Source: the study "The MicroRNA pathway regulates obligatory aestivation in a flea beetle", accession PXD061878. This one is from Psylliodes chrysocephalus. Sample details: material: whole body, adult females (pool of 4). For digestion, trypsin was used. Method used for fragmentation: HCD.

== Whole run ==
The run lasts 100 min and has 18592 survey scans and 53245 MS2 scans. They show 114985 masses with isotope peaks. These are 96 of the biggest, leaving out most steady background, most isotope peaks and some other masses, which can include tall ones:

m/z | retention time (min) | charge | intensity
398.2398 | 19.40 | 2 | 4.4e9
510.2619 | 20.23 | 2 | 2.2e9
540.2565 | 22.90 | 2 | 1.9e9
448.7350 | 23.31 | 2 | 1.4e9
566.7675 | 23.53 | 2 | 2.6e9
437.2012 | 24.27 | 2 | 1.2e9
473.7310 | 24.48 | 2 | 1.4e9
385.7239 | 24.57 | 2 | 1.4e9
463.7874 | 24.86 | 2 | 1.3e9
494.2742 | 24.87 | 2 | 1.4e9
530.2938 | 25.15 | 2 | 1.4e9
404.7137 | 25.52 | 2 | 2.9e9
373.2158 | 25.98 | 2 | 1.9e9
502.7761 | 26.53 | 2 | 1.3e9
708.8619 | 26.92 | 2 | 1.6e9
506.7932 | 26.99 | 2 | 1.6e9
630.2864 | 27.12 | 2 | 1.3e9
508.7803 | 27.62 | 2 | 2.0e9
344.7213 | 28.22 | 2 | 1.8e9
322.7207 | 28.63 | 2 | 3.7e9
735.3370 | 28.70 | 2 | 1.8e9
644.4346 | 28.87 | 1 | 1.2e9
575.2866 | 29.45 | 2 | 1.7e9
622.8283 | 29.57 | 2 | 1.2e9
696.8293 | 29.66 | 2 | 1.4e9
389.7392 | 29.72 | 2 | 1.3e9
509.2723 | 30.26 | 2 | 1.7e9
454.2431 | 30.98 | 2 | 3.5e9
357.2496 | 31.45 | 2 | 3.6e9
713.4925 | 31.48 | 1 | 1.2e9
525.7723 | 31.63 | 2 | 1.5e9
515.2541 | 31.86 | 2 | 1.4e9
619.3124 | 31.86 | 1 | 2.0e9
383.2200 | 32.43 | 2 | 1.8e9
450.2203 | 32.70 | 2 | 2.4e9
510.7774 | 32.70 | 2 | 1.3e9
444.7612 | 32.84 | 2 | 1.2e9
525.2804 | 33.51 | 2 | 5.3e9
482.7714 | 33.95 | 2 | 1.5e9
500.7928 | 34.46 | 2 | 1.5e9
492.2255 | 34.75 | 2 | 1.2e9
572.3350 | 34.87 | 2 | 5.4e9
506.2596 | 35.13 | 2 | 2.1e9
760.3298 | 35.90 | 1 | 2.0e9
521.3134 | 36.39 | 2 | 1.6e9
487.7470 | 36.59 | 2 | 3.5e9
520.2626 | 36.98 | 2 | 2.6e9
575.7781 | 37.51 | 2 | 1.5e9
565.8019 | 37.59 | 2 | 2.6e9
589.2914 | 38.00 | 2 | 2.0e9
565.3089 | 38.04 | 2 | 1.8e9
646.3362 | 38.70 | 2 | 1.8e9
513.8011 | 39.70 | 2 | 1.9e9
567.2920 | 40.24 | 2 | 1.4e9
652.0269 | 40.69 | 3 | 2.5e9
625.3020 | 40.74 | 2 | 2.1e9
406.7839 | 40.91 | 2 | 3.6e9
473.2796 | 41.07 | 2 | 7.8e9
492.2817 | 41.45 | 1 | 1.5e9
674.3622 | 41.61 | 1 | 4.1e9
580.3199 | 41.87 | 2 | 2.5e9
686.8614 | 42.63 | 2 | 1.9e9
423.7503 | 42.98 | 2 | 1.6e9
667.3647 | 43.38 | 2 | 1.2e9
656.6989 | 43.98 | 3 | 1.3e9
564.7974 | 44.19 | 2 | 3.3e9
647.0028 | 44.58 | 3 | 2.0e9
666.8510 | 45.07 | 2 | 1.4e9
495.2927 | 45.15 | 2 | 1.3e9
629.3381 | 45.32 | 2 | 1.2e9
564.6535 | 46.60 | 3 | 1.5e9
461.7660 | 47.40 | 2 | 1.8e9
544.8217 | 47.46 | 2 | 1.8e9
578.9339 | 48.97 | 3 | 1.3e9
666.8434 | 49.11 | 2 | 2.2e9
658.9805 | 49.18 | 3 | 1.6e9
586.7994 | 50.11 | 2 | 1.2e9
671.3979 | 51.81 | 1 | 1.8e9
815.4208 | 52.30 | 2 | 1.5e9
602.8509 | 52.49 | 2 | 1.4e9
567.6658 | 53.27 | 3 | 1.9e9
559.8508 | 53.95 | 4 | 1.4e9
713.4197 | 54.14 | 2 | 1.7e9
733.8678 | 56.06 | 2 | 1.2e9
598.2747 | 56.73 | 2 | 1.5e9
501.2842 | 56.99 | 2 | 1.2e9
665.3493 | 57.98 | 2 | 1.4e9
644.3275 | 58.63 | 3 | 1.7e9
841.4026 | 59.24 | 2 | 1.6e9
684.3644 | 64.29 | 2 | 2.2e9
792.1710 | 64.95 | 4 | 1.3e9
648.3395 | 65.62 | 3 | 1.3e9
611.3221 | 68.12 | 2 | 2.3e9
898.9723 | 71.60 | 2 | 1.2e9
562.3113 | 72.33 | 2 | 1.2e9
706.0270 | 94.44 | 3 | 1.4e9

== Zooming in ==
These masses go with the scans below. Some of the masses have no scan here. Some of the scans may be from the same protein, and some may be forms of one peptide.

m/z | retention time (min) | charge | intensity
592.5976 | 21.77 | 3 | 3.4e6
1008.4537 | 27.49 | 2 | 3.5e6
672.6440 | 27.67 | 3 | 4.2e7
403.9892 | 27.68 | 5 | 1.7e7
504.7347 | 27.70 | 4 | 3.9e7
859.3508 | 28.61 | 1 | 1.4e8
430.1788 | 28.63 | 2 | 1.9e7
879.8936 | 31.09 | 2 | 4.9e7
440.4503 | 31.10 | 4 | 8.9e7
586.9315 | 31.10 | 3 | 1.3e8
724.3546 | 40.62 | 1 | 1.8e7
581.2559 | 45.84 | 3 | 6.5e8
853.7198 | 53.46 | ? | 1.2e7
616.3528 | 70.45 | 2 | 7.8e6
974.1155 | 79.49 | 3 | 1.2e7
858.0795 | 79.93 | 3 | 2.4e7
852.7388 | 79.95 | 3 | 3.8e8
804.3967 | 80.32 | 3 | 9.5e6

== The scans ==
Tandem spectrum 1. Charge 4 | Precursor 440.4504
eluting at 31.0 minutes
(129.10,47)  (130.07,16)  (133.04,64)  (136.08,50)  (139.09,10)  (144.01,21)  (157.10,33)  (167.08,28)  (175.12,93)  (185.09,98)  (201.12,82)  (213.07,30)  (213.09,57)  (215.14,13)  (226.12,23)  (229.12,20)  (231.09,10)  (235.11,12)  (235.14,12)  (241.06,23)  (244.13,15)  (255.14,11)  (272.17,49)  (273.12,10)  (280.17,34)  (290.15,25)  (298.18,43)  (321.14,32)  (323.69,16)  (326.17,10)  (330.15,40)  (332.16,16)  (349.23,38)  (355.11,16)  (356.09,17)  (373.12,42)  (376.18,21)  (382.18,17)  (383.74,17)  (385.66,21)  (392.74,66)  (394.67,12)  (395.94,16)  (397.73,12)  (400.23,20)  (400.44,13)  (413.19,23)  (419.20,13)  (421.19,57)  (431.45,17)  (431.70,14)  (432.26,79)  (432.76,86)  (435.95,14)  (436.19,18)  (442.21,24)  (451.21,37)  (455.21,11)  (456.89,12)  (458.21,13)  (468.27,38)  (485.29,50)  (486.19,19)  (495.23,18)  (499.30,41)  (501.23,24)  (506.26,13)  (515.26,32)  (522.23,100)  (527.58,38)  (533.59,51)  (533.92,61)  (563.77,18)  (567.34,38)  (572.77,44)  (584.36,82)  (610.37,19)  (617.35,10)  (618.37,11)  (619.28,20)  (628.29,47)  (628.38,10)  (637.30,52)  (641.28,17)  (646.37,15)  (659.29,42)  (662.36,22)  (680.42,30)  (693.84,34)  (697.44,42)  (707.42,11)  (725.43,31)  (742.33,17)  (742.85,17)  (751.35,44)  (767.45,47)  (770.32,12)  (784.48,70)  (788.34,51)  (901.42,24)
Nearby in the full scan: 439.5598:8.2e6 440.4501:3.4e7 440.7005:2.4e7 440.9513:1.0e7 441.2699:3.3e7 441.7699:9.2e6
Candidates, best first:
1. C(+57.02)PDIEDKIEHTMDR 0.99
Assignments: a1 133.04 | y1 175.12 | y2-NH3 273.12 | y2 290.15 | y5-H2O^2 321.14 | int(PDI) 326.17 | y5^2 330.15 | b3-H2O 355.11 | b3 373.12 | y12^4 376.18 | y9^3 382.18 | y6-H2O^2 385.66 | y6^2 394.67 | y13^4 400.44 | b10^3 413.19 | y3 421.19 | parent-H2O^4 435.95 | parent-NH3^4 436.19 | y7-H2O^2 442.21 | y7^2 451.21 | int(PDIE) 455.21 | y12^3 501.23 | y8-H2O^2 506.26 | y8^2 515.26 | y4 522.23 | y13^3 533.59 | y13^3 iso1 533.92 | y9-H2O^2 563.77 | y9^2 572.77 | b10^2 619.28 | y10-H2O^2 628.29 | y10^2 637.30 | y5-H2O 641.28 | y5 659.29 | y11^2 693.84 | y12^2 751.35 | y6-H2O 770.32 | y6 788.34 | y7 901.42

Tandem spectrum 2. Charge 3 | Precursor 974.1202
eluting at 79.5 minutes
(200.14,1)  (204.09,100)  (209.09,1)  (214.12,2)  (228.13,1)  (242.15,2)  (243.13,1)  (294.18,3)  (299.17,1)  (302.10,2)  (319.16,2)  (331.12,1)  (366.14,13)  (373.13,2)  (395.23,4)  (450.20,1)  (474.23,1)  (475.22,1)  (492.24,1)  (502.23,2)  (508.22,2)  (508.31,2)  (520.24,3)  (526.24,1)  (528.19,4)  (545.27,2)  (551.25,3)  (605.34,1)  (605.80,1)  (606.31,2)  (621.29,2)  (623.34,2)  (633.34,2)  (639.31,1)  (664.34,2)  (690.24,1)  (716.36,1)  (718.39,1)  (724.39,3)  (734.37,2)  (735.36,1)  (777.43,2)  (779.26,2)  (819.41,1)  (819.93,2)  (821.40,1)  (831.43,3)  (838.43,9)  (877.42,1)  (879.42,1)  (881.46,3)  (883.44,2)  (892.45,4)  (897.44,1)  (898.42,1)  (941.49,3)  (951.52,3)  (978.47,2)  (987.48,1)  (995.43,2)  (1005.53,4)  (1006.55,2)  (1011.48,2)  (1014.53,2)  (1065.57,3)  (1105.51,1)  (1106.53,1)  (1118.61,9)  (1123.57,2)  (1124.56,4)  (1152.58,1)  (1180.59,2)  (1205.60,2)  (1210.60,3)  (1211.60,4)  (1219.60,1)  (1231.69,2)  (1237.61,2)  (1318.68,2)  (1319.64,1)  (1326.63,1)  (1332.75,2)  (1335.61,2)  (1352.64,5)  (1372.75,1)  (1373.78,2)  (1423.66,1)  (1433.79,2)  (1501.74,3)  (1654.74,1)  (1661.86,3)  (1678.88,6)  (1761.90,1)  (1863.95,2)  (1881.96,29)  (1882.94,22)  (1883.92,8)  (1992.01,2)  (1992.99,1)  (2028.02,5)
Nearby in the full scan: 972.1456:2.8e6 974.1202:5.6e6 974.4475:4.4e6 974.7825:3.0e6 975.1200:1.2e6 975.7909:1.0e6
Candidates, best first:
1. MN(+1241.45)TTILLDIITMGDK 0.90
Assignments: HexNAc oxonium 204.09 | y3 319.16 | HexHexNAc oxonium 366.14 | y4 450.20 | Hex2HexNAc oxonium 528.19 | y5 551.25 | y6 664.34 | y7 777.43 | y8 892.45 | Y1^2 941.49 | y9 1005.53 | Y1+Fuc^2 1014.53 | y10 1118.61 | y11 1231.69 | y12 1332.75 | y13 1433.79 | Y0 1678.88 | Y1 1881.96 | Y1+Fuc 2028.02

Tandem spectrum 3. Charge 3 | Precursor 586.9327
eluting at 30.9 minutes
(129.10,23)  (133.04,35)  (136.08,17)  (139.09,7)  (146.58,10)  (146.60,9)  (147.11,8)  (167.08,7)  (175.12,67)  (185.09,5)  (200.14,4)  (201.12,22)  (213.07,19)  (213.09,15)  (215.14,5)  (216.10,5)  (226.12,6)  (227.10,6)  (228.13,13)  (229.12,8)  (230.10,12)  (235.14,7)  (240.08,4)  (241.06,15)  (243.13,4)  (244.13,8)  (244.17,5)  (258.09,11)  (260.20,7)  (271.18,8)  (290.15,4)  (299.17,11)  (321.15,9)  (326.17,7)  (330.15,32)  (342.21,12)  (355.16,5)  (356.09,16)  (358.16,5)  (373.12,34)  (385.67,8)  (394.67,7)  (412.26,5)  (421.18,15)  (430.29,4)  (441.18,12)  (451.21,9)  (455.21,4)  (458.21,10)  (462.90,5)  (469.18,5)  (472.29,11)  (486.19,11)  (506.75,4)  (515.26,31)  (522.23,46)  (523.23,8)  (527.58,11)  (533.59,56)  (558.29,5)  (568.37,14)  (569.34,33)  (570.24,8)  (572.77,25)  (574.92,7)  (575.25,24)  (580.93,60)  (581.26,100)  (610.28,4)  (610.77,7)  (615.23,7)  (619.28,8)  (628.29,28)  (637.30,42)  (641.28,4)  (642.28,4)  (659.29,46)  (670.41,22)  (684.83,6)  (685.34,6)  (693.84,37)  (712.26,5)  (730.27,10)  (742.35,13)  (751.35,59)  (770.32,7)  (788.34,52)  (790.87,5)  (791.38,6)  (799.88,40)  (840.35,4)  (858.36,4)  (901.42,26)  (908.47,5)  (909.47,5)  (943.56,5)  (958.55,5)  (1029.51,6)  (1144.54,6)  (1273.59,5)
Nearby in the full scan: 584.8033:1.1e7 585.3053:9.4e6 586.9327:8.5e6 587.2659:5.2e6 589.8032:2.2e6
The same neutral mass as scan 1, in a different charge state and at about the same time. The peaks in common include that scan's y7, y7^2, y8^2, y9^2, y10^2, y11^2, y12^2 and y13^3.
Candidates, best first:
1. C(+57.02)PDIEDKIEHTMDR 0.99
Assignments: a1 133.04 | y1 175.12 | int(PD-CO) 185.09 | int(DI-CO) 201.12 | int(PD) 213.09 | int(IE-CO) 215.14 | int(DI) 229.12 | a2 230.10 | b2-H2O 240.08 | int(IE) 243.13 | int(DK) 244.13 | b2 258.09 | y2 290.15 | y5-H2O^2 321.15 | int(PDI) 326.17 | y5^2 330.15 | int(DIE) 358.16 | b3 373.12 | y6-H2O^2 385.67 | y6^2 394.67 | y3 421.18 | y7^2 451.21 | int(PDIE) 455.21 | y11^3 462.90 | y8^2 515.26 | y4 522.23 | y13^3 533.59 | int(PDIED) 570.24 | y9^2 572.77 | parent-H2O^3 580.93 | parent-NH3^3 581.26 | b10-H2O^2 610.28 | b10-NH3^2 610.77 | b10^2 619.28 | y10-H2O^2 628.29 | y10^2 637.30 | y5-H2O 641.28 | y5 659.29 | y11-H2O^2 684.83 | y11-H2O^2 iso1 685.34 | y11^2 693.84 | b6-H2O 712.26 | b6 730.27 | y12-H2O^2 742.35 | y12^2 751.35 | y6-H2O 770.32 | y6 788.34 | y13-H2O^2 790.87 | y13-H2O^2 iso1 791.38 | y13^2 799.88 | b7-H2O 840.35 | y7 901.42 | y8 1029.51 | y9 1144.54 | y10 1273.59

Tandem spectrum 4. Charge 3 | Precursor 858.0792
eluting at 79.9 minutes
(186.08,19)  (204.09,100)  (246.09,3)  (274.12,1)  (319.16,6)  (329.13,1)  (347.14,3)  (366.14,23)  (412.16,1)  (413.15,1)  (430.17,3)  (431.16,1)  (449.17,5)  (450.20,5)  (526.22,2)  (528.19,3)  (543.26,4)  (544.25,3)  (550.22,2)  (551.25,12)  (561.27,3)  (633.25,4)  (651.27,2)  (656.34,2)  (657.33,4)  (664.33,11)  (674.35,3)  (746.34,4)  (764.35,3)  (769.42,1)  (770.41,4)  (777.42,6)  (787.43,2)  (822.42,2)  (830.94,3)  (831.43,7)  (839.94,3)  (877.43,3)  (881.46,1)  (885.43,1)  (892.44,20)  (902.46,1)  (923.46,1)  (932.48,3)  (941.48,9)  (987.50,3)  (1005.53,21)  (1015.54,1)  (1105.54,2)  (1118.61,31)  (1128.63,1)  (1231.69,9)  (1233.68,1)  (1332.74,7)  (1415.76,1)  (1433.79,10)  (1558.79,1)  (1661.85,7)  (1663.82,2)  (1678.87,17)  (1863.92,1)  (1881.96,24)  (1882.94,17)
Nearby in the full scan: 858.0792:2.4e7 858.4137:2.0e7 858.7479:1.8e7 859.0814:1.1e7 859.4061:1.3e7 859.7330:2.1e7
Candidates, best first:
1. MNTTILLDIITMGDK plus an N-glycan near 892 Da; its composition is open, taking the precursor as the M+1 isotope peak 0.90
Assignments: HexNAc-H2O oxonium 186.08 | HexNAc oxonium 204.09 | b2 246.09 | y3 319.16 | b3-H2O 329.13 | b3 347.14 | HexHexNAc oxonium 366.14 | b4-H2O 430.17 | b4-NH3 431.16 | y4 450.20 | Hex2HexNAc oxonium 528.19 | b5-H2O 543.26 | b5-NH3 544.25 | y5 551.25 | b5 561.27 | b6-NH3 657.33 | y6 664.33 | b6 674.35 | b7-H2O 769.42 | b7-NH3 770.41 | y7 777.42 | b7 787.43 | Y0^2 839.94 | b8-NH3 885.43 | y8 892.44 | b8 902.46 | Y1^2 941.48 | y9 1005.53 | b9 1015.54 | y10 1118.61 | b10 1128.63 | y11 1231.69 | y12 1332.74 | y13 1433.79 | Y0 1678.87 | Y1 1881.96

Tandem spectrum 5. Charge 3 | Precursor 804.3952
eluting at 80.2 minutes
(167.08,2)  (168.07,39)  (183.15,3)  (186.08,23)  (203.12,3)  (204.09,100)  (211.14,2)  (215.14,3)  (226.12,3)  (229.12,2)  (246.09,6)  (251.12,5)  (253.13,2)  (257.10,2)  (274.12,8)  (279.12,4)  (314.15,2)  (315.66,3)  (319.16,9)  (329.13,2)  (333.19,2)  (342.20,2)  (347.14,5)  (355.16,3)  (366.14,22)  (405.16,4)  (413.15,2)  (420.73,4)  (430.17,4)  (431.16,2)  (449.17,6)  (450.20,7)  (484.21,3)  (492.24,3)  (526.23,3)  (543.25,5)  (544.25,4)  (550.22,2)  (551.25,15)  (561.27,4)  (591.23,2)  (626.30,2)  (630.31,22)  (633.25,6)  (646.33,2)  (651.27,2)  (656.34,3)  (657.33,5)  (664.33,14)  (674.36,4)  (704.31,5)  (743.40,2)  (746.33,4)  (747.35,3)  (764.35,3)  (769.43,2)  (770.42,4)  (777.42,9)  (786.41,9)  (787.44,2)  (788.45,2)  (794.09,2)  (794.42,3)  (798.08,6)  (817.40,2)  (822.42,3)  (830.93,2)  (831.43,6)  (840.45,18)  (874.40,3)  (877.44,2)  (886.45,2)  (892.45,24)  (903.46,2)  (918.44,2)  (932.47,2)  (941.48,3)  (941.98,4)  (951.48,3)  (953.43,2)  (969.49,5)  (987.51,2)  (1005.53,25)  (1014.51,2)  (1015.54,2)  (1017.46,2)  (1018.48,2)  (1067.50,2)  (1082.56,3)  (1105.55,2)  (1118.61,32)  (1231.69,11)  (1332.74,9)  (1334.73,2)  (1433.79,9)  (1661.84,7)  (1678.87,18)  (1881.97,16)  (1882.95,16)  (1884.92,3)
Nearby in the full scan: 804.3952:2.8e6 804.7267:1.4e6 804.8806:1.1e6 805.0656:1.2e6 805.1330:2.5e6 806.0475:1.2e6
Candidates, best first:
1. MNTTILLDIITMGDK, glycosylated (about 730 Da of glycan, composition uncertain), taking the precursor as the M+2 isotope peak 0.90
Assignments: HexNAc-2H2O oxonium 168.07 | HexNAc-H2O oxonium 186.08 | HexNAc oxonium 204.09 | int(TI) 215.14 | int(LD) 229.12 | b2 246.09 | y3 319.16 | b3-H2O 329.13 | int(LLD) 342.20 | b3 347.14 | HexHexNAc oxonium 366.14 | b4-H2O 430.17 | b4-NH3 431.16 | y4 450.20 | b5-H2O 543.25 | b5-NH3 544.25 | y5 551.25 | b5 561.27 | y6-H2O 646.33 | b6-H2O 656.34 | b6-NH3 657.33 | y6 664.33 | b6 674.36 | b7-H2O 769.43 | b7-NH3 770.42 | y7 777.42 | b7 787.44 | y8 892.45 | Y1^2 941.48 | Y1^2 iso1 941.98 | y9 1005.53 | y10 1118.61 | y11 1231.69 | y12 1332.74 | y13 1433.79 | Y0 1678.87 | Y1 1881.97

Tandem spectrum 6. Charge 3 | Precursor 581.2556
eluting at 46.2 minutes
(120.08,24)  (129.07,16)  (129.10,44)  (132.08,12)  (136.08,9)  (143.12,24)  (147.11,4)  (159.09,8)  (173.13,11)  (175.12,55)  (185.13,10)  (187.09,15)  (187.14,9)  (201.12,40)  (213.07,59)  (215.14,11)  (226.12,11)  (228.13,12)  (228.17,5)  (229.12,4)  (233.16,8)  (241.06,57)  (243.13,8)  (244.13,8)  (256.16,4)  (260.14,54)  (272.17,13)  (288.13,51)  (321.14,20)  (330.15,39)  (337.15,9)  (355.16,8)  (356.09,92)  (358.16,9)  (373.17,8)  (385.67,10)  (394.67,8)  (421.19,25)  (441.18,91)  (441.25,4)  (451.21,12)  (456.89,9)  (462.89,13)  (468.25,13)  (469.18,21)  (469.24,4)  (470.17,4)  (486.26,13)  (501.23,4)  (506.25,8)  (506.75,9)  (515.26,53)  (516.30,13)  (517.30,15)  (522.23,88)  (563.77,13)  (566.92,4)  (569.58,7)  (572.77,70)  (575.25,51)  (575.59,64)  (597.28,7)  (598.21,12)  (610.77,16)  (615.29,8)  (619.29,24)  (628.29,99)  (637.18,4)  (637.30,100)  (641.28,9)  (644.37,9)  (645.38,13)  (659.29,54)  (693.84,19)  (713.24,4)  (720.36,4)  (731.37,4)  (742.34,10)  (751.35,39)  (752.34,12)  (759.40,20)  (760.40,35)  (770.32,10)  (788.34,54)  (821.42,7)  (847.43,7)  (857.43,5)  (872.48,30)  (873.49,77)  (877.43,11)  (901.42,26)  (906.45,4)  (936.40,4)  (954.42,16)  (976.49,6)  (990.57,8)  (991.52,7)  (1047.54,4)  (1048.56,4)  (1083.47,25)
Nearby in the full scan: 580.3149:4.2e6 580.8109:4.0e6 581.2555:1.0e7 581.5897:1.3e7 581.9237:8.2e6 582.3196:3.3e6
Relative to scan 1, this peptide measures about 17.03 Da lighter. Recurring here: that scan's y6^2, y7, y7^2, y8^2, y9^2, y10^2, y11^2 and y12^2. Shifted by that mass, divided by the ion's charge: scan 1's b3 to 356.09, b10^2 to 610.77.
Candidates, best first:
1. C(+39.99)PDIEDKIEHTMDR 0.75
Assignments: y1 175.12 | int(DI-CO) 201.12 | a2 213.07 | int(IE-CO) 215.14 | int(DI) 229.12 | b2 241.06 | int(IE) 243.13 | int(DK) 244.13 | y5-H2O^2 321.14 | y5^2 330.15 | int(EDK-H2O) 355.16 | b3 356.09 | int(DIE) 358.16 | int(EDK) 373.17 | y6-H2O^2 385.67 | y6^2 394.67 | y3 421.19 | a4 441.18 | y7^2 451.21 | y11^3 462.89 | b4 469.18 | int(IEDK) 486.26 | y8-H2O^2 506.25 | y8-NH3^2 506.75 | y8^2 515.26 | y4 522.23 | y9-H2O^2 563.77 | y9^2 572.77 | parent-H2O^3 575.25 | parent-H2O^3 iso1 575.59 | b5 598.21 | b10^2 610.77 | y10-H2O^2 628.29 | y10^2 637.30 | y5-H2O 641.28 | y5 659.29 | y11^2 693.84 | b6 713.24 | y12-H2O^2 742.34 | y12^2 751.35 | y6-H2O 770.32 | y6 788.34 | y7 901.42 | b8 954.42 | b9 1083.47

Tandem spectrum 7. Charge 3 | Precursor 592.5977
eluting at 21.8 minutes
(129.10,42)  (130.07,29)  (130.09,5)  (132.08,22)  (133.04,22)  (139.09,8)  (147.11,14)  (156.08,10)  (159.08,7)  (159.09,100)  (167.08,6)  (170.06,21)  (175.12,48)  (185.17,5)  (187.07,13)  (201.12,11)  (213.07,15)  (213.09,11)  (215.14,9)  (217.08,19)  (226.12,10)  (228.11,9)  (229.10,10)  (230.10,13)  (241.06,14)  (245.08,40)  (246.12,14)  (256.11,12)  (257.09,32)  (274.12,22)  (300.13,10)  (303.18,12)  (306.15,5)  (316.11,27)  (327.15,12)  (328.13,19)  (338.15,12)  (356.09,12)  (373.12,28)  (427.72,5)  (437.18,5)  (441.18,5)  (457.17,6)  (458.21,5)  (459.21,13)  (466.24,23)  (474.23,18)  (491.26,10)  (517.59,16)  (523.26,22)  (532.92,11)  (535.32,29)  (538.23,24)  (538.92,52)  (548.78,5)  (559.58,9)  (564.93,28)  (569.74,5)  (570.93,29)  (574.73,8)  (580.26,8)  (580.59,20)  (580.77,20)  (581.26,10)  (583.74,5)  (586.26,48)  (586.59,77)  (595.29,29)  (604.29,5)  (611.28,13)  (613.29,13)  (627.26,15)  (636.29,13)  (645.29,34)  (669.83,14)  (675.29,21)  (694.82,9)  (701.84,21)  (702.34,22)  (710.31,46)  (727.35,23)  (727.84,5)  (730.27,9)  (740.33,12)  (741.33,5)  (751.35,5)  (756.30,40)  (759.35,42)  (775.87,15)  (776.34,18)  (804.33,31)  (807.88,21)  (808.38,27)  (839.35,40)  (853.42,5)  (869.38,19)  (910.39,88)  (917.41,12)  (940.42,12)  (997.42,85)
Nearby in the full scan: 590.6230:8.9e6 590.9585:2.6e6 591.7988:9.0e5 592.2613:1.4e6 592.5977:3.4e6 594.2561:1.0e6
Candidates, best first:
1. C(+57.02)PDIEDKIEHTM(+15.99)DR isolated at M+1 0.99
Assignments: a1 133.04 | y1 175.12 | a2 230.10 | y5-CH4SO^2 306.15 | y5^2 338.15 | b3 373.12 | y3 437.18 | y7^2 459.21 | y4-CH4SO 474.23 | y8-CH4SO^2 491.26 | y8^2 523.26 | y4 538.23 | y13^3 538.92 | y9-CH4SO^2 548.78 | parent-CH4SO^3 570.93 | y9^2 580.77 | parent-H2O^3 586.26 | parent-NH3^3 586.59 | y10-CH4SO^2 613.29 | y10-H2O^2 636.29 | y10^2 645.29 | y11-CH4SO^2 669.83 | y5 675.29 | y11^2 701.84 | y11^2 iso1 702.34 | y12-CH4SO^2 727.35 | b6 730.27 | y6-CH4SO 740.33 | y12^2 759.35 | y13-CH4SO^2 775.87 | y6 804.33 | y13^2 807.88 | y13^2 iso1 808.38 | y7-CH4SO 853.42 | y7 917.41

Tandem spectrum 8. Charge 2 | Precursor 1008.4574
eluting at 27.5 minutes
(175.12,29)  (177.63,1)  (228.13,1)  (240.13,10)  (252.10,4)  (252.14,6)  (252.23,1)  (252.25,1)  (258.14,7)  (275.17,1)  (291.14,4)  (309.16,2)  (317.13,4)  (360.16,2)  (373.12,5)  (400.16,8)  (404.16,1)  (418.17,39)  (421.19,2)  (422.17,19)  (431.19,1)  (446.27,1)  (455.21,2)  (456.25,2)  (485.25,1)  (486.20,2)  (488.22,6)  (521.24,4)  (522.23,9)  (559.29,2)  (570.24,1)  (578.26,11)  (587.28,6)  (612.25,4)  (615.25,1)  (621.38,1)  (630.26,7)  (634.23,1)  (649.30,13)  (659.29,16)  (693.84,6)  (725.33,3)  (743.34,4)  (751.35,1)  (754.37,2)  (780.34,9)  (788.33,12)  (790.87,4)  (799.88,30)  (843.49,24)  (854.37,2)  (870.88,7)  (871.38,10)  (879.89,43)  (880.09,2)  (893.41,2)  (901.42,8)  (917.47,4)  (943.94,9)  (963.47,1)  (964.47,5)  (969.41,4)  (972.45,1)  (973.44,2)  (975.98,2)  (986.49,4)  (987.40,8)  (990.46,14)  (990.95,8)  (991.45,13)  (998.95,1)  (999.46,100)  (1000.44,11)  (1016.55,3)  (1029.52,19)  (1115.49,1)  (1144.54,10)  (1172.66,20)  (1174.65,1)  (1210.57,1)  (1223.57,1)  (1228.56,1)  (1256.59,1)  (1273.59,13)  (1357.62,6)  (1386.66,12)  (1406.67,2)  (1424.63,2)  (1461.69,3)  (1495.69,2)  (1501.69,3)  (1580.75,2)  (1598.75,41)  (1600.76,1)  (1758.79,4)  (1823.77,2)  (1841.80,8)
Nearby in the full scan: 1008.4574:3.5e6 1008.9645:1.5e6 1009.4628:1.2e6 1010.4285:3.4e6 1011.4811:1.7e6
Against scan 3, this peptide measures about 257.12 Da heavier. Shared peaks include scan 3's y6, y7, y8, y9, y10, y11^2, y12^2 and y13^2. Shifted by that mass: scan 3's b6 to 987.40 (b8 here).
Candidates, best first:
1. EKC(+57.02)PDIEDKIEHTMDR 0.99
Assignments: y1 175.12 | b2-H2O 240.13 | b2 258.14 | int(C(+57.02)PD) 373.12 | b3-H2O 400.16 | y3-NH3 404.16 | b3 418.17 | y3 421.19 | int(PDIE) 455.21 | int(C(+57.02)PDI) 486.20 | y4 522.23 | int(PDIED) 570.24 | b5-H2O 612.25 | b5 630.26 | y5 659.29 | y11^2 693.84 | b6-H2O 725.33 | b6 743.34 | y12^2 751.35 | y6 788.33 | y13-H2O^2 790.87 | y13^2 799.88 | b7-H2O 854.37 | y14-H2O^2 870.88 | y14-NH3^2 871.38 | y14^2 879.89 | y7 901.42 | y15^2 943.94 | b8-H2O 969.41 | b8 987.40 | parent-H2O^2 999.46 | y8 1029.52 | b9 1115.49 | y9 1144.54 | b10-H2O 1210.57 | y10 1273.59 | b11 1357.62 | y11 1386.66 | y12 1501.69 | y13-H2O 1580.75 | y13 1598.75 | y14 1758.79 | b15-H2O 1823.77 | b15 1841.80

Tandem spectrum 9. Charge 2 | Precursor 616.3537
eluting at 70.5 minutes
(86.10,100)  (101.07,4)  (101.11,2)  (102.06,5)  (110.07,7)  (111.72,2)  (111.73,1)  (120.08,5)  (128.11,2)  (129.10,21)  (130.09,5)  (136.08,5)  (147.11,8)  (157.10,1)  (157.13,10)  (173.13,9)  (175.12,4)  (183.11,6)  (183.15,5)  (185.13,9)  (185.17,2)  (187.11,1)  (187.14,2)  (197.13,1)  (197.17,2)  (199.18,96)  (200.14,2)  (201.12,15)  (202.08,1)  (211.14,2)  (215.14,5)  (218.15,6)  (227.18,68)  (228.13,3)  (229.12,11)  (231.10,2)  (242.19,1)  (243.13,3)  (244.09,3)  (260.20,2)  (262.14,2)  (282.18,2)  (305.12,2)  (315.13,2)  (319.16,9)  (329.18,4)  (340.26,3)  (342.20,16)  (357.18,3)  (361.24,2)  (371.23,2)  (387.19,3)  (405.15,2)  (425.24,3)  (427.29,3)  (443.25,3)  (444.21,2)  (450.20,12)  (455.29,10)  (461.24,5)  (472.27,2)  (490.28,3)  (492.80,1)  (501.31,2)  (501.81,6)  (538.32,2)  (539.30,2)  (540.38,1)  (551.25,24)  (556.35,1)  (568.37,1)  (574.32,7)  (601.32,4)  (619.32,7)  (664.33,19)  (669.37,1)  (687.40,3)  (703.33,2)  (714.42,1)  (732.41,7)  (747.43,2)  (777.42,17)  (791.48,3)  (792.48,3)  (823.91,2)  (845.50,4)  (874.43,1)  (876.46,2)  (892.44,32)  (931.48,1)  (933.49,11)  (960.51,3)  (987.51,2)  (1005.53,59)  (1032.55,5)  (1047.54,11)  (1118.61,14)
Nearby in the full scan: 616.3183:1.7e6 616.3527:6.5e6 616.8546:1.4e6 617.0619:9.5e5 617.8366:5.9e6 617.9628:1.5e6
Candidates, best first:
1. ILLDIITMGDK 0.99
Assignments: imm. L/I 86.10 | imm. K 101.11 | y1-H2O 129.10 | y1-NH3 130.09 | y1 147.11 | int(IT-CO) 187.14 | int(IT-H2O) 197.13 | a2 199.18 | int(LD-CO) 201.12 | int(IT) 215.14 | b2 227.18 | int(LD) 229.12 | y2 262.14 | y3 319.16 | b3 340.26 | int(LLD) 342.20 | int(TMGD) 405.15 | a4 427.29 | int(DIIT) 443.25 | y4 450.20 | b4 455.29 | a5 540.38 | y5 551.25 | b5 568.37 | y6 664.33 | y7 777.42 | y8-H2O 874.43 | y8 892.44 | y9-H2O 987.51 | y9 1005.53 | y10 1118.61

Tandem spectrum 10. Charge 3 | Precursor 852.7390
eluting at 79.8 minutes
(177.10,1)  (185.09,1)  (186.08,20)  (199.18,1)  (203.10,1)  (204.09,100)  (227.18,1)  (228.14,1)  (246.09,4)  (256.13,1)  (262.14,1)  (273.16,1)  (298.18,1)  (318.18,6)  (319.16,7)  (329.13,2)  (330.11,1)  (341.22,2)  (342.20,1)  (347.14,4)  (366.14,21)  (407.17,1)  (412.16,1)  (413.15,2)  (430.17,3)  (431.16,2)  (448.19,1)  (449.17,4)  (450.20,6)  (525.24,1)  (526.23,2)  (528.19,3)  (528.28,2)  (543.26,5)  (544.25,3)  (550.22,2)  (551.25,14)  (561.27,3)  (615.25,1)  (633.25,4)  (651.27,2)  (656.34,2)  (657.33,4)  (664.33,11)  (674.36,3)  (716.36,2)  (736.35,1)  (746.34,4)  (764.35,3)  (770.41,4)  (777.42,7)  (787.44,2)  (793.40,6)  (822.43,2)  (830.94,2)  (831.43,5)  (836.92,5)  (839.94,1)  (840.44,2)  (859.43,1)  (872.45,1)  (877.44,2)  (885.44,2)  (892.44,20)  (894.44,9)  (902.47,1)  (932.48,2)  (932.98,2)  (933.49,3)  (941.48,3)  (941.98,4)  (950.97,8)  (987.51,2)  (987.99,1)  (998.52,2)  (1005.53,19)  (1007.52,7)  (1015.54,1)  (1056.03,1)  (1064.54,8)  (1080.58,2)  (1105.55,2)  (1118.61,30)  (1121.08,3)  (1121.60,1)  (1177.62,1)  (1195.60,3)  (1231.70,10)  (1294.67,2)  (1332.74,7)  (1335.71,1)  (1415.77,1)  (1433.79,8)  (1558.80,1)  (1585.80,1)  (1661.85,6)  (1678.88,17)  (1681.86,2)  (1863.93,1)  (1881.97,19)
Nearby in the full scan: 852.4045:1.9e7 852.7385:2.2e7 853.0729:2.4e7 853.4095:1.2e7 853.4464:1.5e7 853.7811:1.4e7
Candidates, best first:
1. MNTTILLDIITMGDK plus an N-glycan near 876 Da; its composition is open, taking the precursor as the M+1 isotope peak 0.90
Assignments: int(TT-H2O) 185.09 | HexNAc-H2O oxonium 186.08 | int(IL-CO) 199.18 | int(TT) 203.10 | HexNAc oxonium 204.09 | int(IL) 227.18 | b2 246.09 | y2 262.14 | y3 319.16 | b3-H2O 329.13 | b3-NH3 330.11 | int(LLD) 342.20 | b3 347.14 | HexHexNAc oxonium 366.14 | b4-H2O 430.17 | b4-NH3 431.16 | b4 448.19 | y4 450.20 | Hex2HexNAc oxonium 528.19 | b5-H2O 543.26 | b5-NH3 544.25 | y5 551.25 | b5 561.27 | b6-H2O 656.34 | b6-NH3 657.33 | y6 664.33 | b6 674.36 | b7-NH3 770.41 | y7 777.42 | b7 787.44 | Y0^2 839.94 | Y0^2 iso1 840.44 | b8-NH3 885.44 | y8 892.44 | b8 902.47 | Y1^2 941.48 | Y1^2 iso1 941.98 | b9-NH3 998.52 | y9 1005.53 | y10 1118.61 | y11 1231.70 | y12 1332.74 | y13 1433.79 | Y0 1678.88 | Y1 1881.97

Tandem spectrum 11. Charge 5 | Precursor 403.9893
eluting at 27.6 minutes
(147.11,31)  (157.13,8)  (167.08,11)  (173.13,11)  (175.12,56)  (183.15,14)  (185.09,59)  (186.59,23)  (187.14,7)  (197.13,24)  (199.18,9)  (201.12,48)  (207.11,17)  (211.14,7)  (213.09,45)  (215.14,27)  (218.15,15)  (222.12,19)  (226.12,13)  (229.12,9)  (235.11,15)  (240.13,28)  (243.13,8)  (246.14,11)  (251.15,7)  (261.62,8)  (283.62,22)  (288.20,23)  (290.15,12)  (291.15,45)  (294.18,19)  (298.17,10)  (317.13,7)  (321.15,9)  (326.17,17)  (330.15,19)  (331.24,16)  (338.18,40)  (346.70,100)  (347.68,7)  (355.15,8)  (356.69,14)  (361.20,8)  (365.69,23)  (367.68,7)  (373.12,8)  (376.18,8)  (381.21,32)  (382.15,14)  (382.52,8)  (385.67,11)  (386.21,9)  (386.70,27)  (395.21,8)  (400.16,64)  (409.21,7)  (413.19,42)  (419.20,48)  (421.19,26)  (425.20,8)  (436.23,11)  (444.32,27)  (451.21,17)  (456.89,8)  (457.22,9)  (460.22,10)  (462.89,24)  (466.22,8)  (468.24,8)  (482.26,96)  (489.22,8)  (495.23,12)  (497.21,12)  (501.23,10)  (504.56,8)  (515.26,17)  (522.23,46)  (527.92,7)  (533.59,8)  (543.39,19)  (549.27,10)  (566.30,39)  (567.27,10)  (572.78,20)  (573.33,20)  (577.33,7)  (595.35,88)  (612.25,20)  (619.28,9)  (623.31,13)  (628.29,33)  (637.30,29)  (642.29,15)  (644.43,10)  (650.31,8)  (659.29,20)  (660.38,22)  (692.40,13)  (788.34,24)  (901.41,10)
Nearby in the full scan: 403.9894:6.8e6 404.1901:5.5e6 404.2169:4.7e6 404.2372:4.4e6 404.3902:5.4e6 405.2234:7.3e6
Same neutral mass as scan 8, in a different charge state and at about the same time. The peaks in common include that scan's y1, y3, y4, y5, y6 and y7.
Candidates, best first:
1. EKC(+57.02)PDIEDKIEHTMDR 0.99
Assignments: y1 175.12 | b2-H2O 240.13 | y4^2 261.62 | y2 290.15 | y5-H2O^2 321.15 | y5^2 330.15 | int(C(+57.02)PD) 373.12 | y6-H2O^2 385.67 | b3-H2O 400.16 | y3 421.19 | y10^3 425.20 | y7^2 451.21 | y11^3 462.89 | b4-H2O 497.21 | y12^3 501.23 | y8^2 515.26 | y4 522.23 | y13^3 533.59 | y9^2 572.78 | b5-H2O 612.25 | y10-H2O^2 628.29 | y10^2 637.30 | y5 659.29 | y6 788.34 | y7 901.41
Probably co-isolated: DPITSFK [z=2] - y1 147.11 | b2 213.09 | y2 294.18 | b3 326.17 | y3 381.21 | y4 482.26 | y5 595.35 | y6 692.40

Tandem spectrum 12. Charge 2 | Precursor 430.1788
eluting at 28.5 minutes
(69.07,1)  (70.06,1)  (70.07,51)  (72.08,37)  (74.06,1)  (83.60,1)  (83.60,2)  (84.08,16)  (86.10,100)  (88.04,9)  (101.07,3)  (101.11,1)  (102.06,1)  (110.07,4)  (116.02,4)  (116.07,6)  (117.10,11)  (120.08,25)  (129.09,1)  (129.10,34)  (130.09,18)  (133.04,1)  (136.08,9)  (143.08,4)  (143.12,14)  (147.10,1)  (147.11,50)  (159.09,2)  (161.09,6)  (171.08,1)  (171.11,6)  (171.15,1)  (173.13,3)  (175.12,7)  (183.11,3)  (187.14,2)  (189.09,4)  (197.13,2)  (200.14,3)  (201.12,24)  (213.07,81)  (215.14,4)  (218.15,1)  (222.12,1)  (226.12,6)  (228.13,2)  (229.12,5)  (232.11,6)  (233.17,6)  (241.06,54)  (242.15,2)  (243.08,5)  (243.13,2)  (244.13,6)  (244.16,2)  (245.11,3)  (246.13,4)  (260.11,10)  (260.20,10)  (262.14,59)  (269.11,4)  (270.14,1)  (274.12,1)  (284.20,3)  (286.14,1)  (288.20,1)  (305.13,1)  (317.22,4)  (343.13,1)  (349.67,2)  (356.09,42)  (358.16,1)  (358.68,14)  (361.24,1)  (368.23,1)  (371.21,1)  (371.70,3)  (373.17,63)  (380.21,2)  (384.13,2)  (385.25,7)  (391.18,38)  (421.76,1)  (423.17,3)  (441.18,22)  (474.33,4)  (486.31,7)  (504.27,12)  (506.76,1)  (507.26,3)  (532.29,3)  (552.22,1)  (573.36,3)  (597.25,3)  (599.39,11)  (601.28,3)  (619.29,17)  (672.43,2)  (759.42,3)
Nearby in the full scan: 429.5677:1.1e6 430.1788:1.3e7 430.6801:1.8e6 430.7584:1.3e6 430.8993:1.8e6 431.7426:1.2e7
Candidates, best first:
1. C(+39.99)PDIEDK 0.90
Assignments: imm. P 70.07 | imm. K-NH3 84.08 | imm. L/I 86.10 | imm. D 88.04 | imm. K 101.11 | imm. E 102.06 | a1 116.02 | y1-H2O 129.10 | y1-NH3 130.09 | y1 147.11 | int(DI-CO) 201.12 | a2 213.07 | int(IE-CO) 215.14 | int(DI) 229.12 | b2 241.06 | int(IE) 243.13 | y2-H2O 244.13 | y2-NH3 245.11 | y2 262.14 | y6-H2O^2 349.67 | b3 356.09 | int(DIE) 358.16 | y6^2 358.68 | y3-H2O 373.17 | y3 391.18 | y4 504.27 | y5-H2O 601.28 | y5 619.29

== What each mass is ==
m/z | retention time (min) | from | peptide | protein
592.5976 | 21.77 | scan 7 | C(+57.02)PDIEDKIEHTM(+15.99)DR isolated at M+1 | Uncharacterized protein (A0A9P0CMK9)
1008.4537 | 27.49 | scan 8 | EKC(+57.02)PDIEDKIEHTMDR | Uncharacterized protein (A0A9P0CMK9)
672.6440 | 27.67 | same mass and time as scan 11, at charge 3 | EKC(+57.02)PDIEDKIEHTMDR | Uncharacterized protein (A0A9P0CMK9)
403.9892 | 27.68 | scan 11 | EKC(+57.02)PDIEDKIEHTMDR | Uncharacterized protein (A0A9P0CMK9)
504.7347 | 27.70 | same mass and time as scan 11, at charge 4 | EKC(+57.02)PDIEDKIEHTMDR | Uncharacterized protein (A0A9P0CMK9)
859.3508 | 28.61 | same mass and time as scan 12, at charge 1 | C(+39.99)PDIEDK | Uncharacterized protein (A0A9P0CMK9)
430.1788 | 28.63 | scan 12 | C(+39.99)PDIEDK | Uncharacterized protein (A0A9P0CMK9)
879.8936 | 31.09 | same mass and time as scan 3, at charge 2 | C(+57.02)PDIEDKIEHTMDR | Uncharacterized protein (A0A9P0CMK9)
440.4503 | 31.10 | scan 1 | C(+57.02)PDIEDKIEHTMDR | Uncharacterized protein (A0A9P0CMK9)
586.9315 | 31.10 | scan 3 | C(+57.02)PDIEDKIEHTMDR | Uncharacterized protein (A0A9P0CMK9)
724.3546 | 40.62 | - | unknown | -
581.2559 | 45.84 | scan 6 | C(+39.99)PDIEDKIEHTMDR (uncertain) | Uncharacterized protein (A0A9P0CMK9), if the peptide is right
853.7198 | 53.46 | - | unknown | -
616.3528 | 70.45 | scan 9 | ILLDIITMGDK | Uncharacterized protein (A0A9P0CMK9)
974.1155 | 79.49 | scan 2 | MN(+1241.45)TTILLDIITMGDK | Uncharacterized protein (A0A9P0CMK9)
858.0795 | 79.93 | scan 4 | MNTTILLDIITMGDK with an N-glycan of about 892 Da, composition not settled, taking the precursor as the M+1 isotope peak | Uncharacterized protein (A0A9P0CMK9)
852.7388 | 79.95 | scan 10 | MNTTILLDIITMGDK with an N-glycan of about 876 Da, composition not settled, taking the precursor as the M+1 isotope peak | Uncharacterized protein (A0A9P0CMK9)
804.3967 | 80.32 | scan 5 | MNTTILLDIITMGDK with an N-glycan of about 730 Da, composition not settled, taking the precursor as the M+2 isotope peak | Uncharacterized protein (A0A9P0CMK9)

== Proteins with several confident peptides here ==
- Scans 1, 2, 3, 4, 5, 7, 8, 9, 10, 11 and 12: 5 peptides of Uncharacterized protein (PSYICH_LOCUS2983, A0A9P0CMK9). These scans cover residues 42-56 and 59-74 of its 230 residues. Scan 6 may belong here too.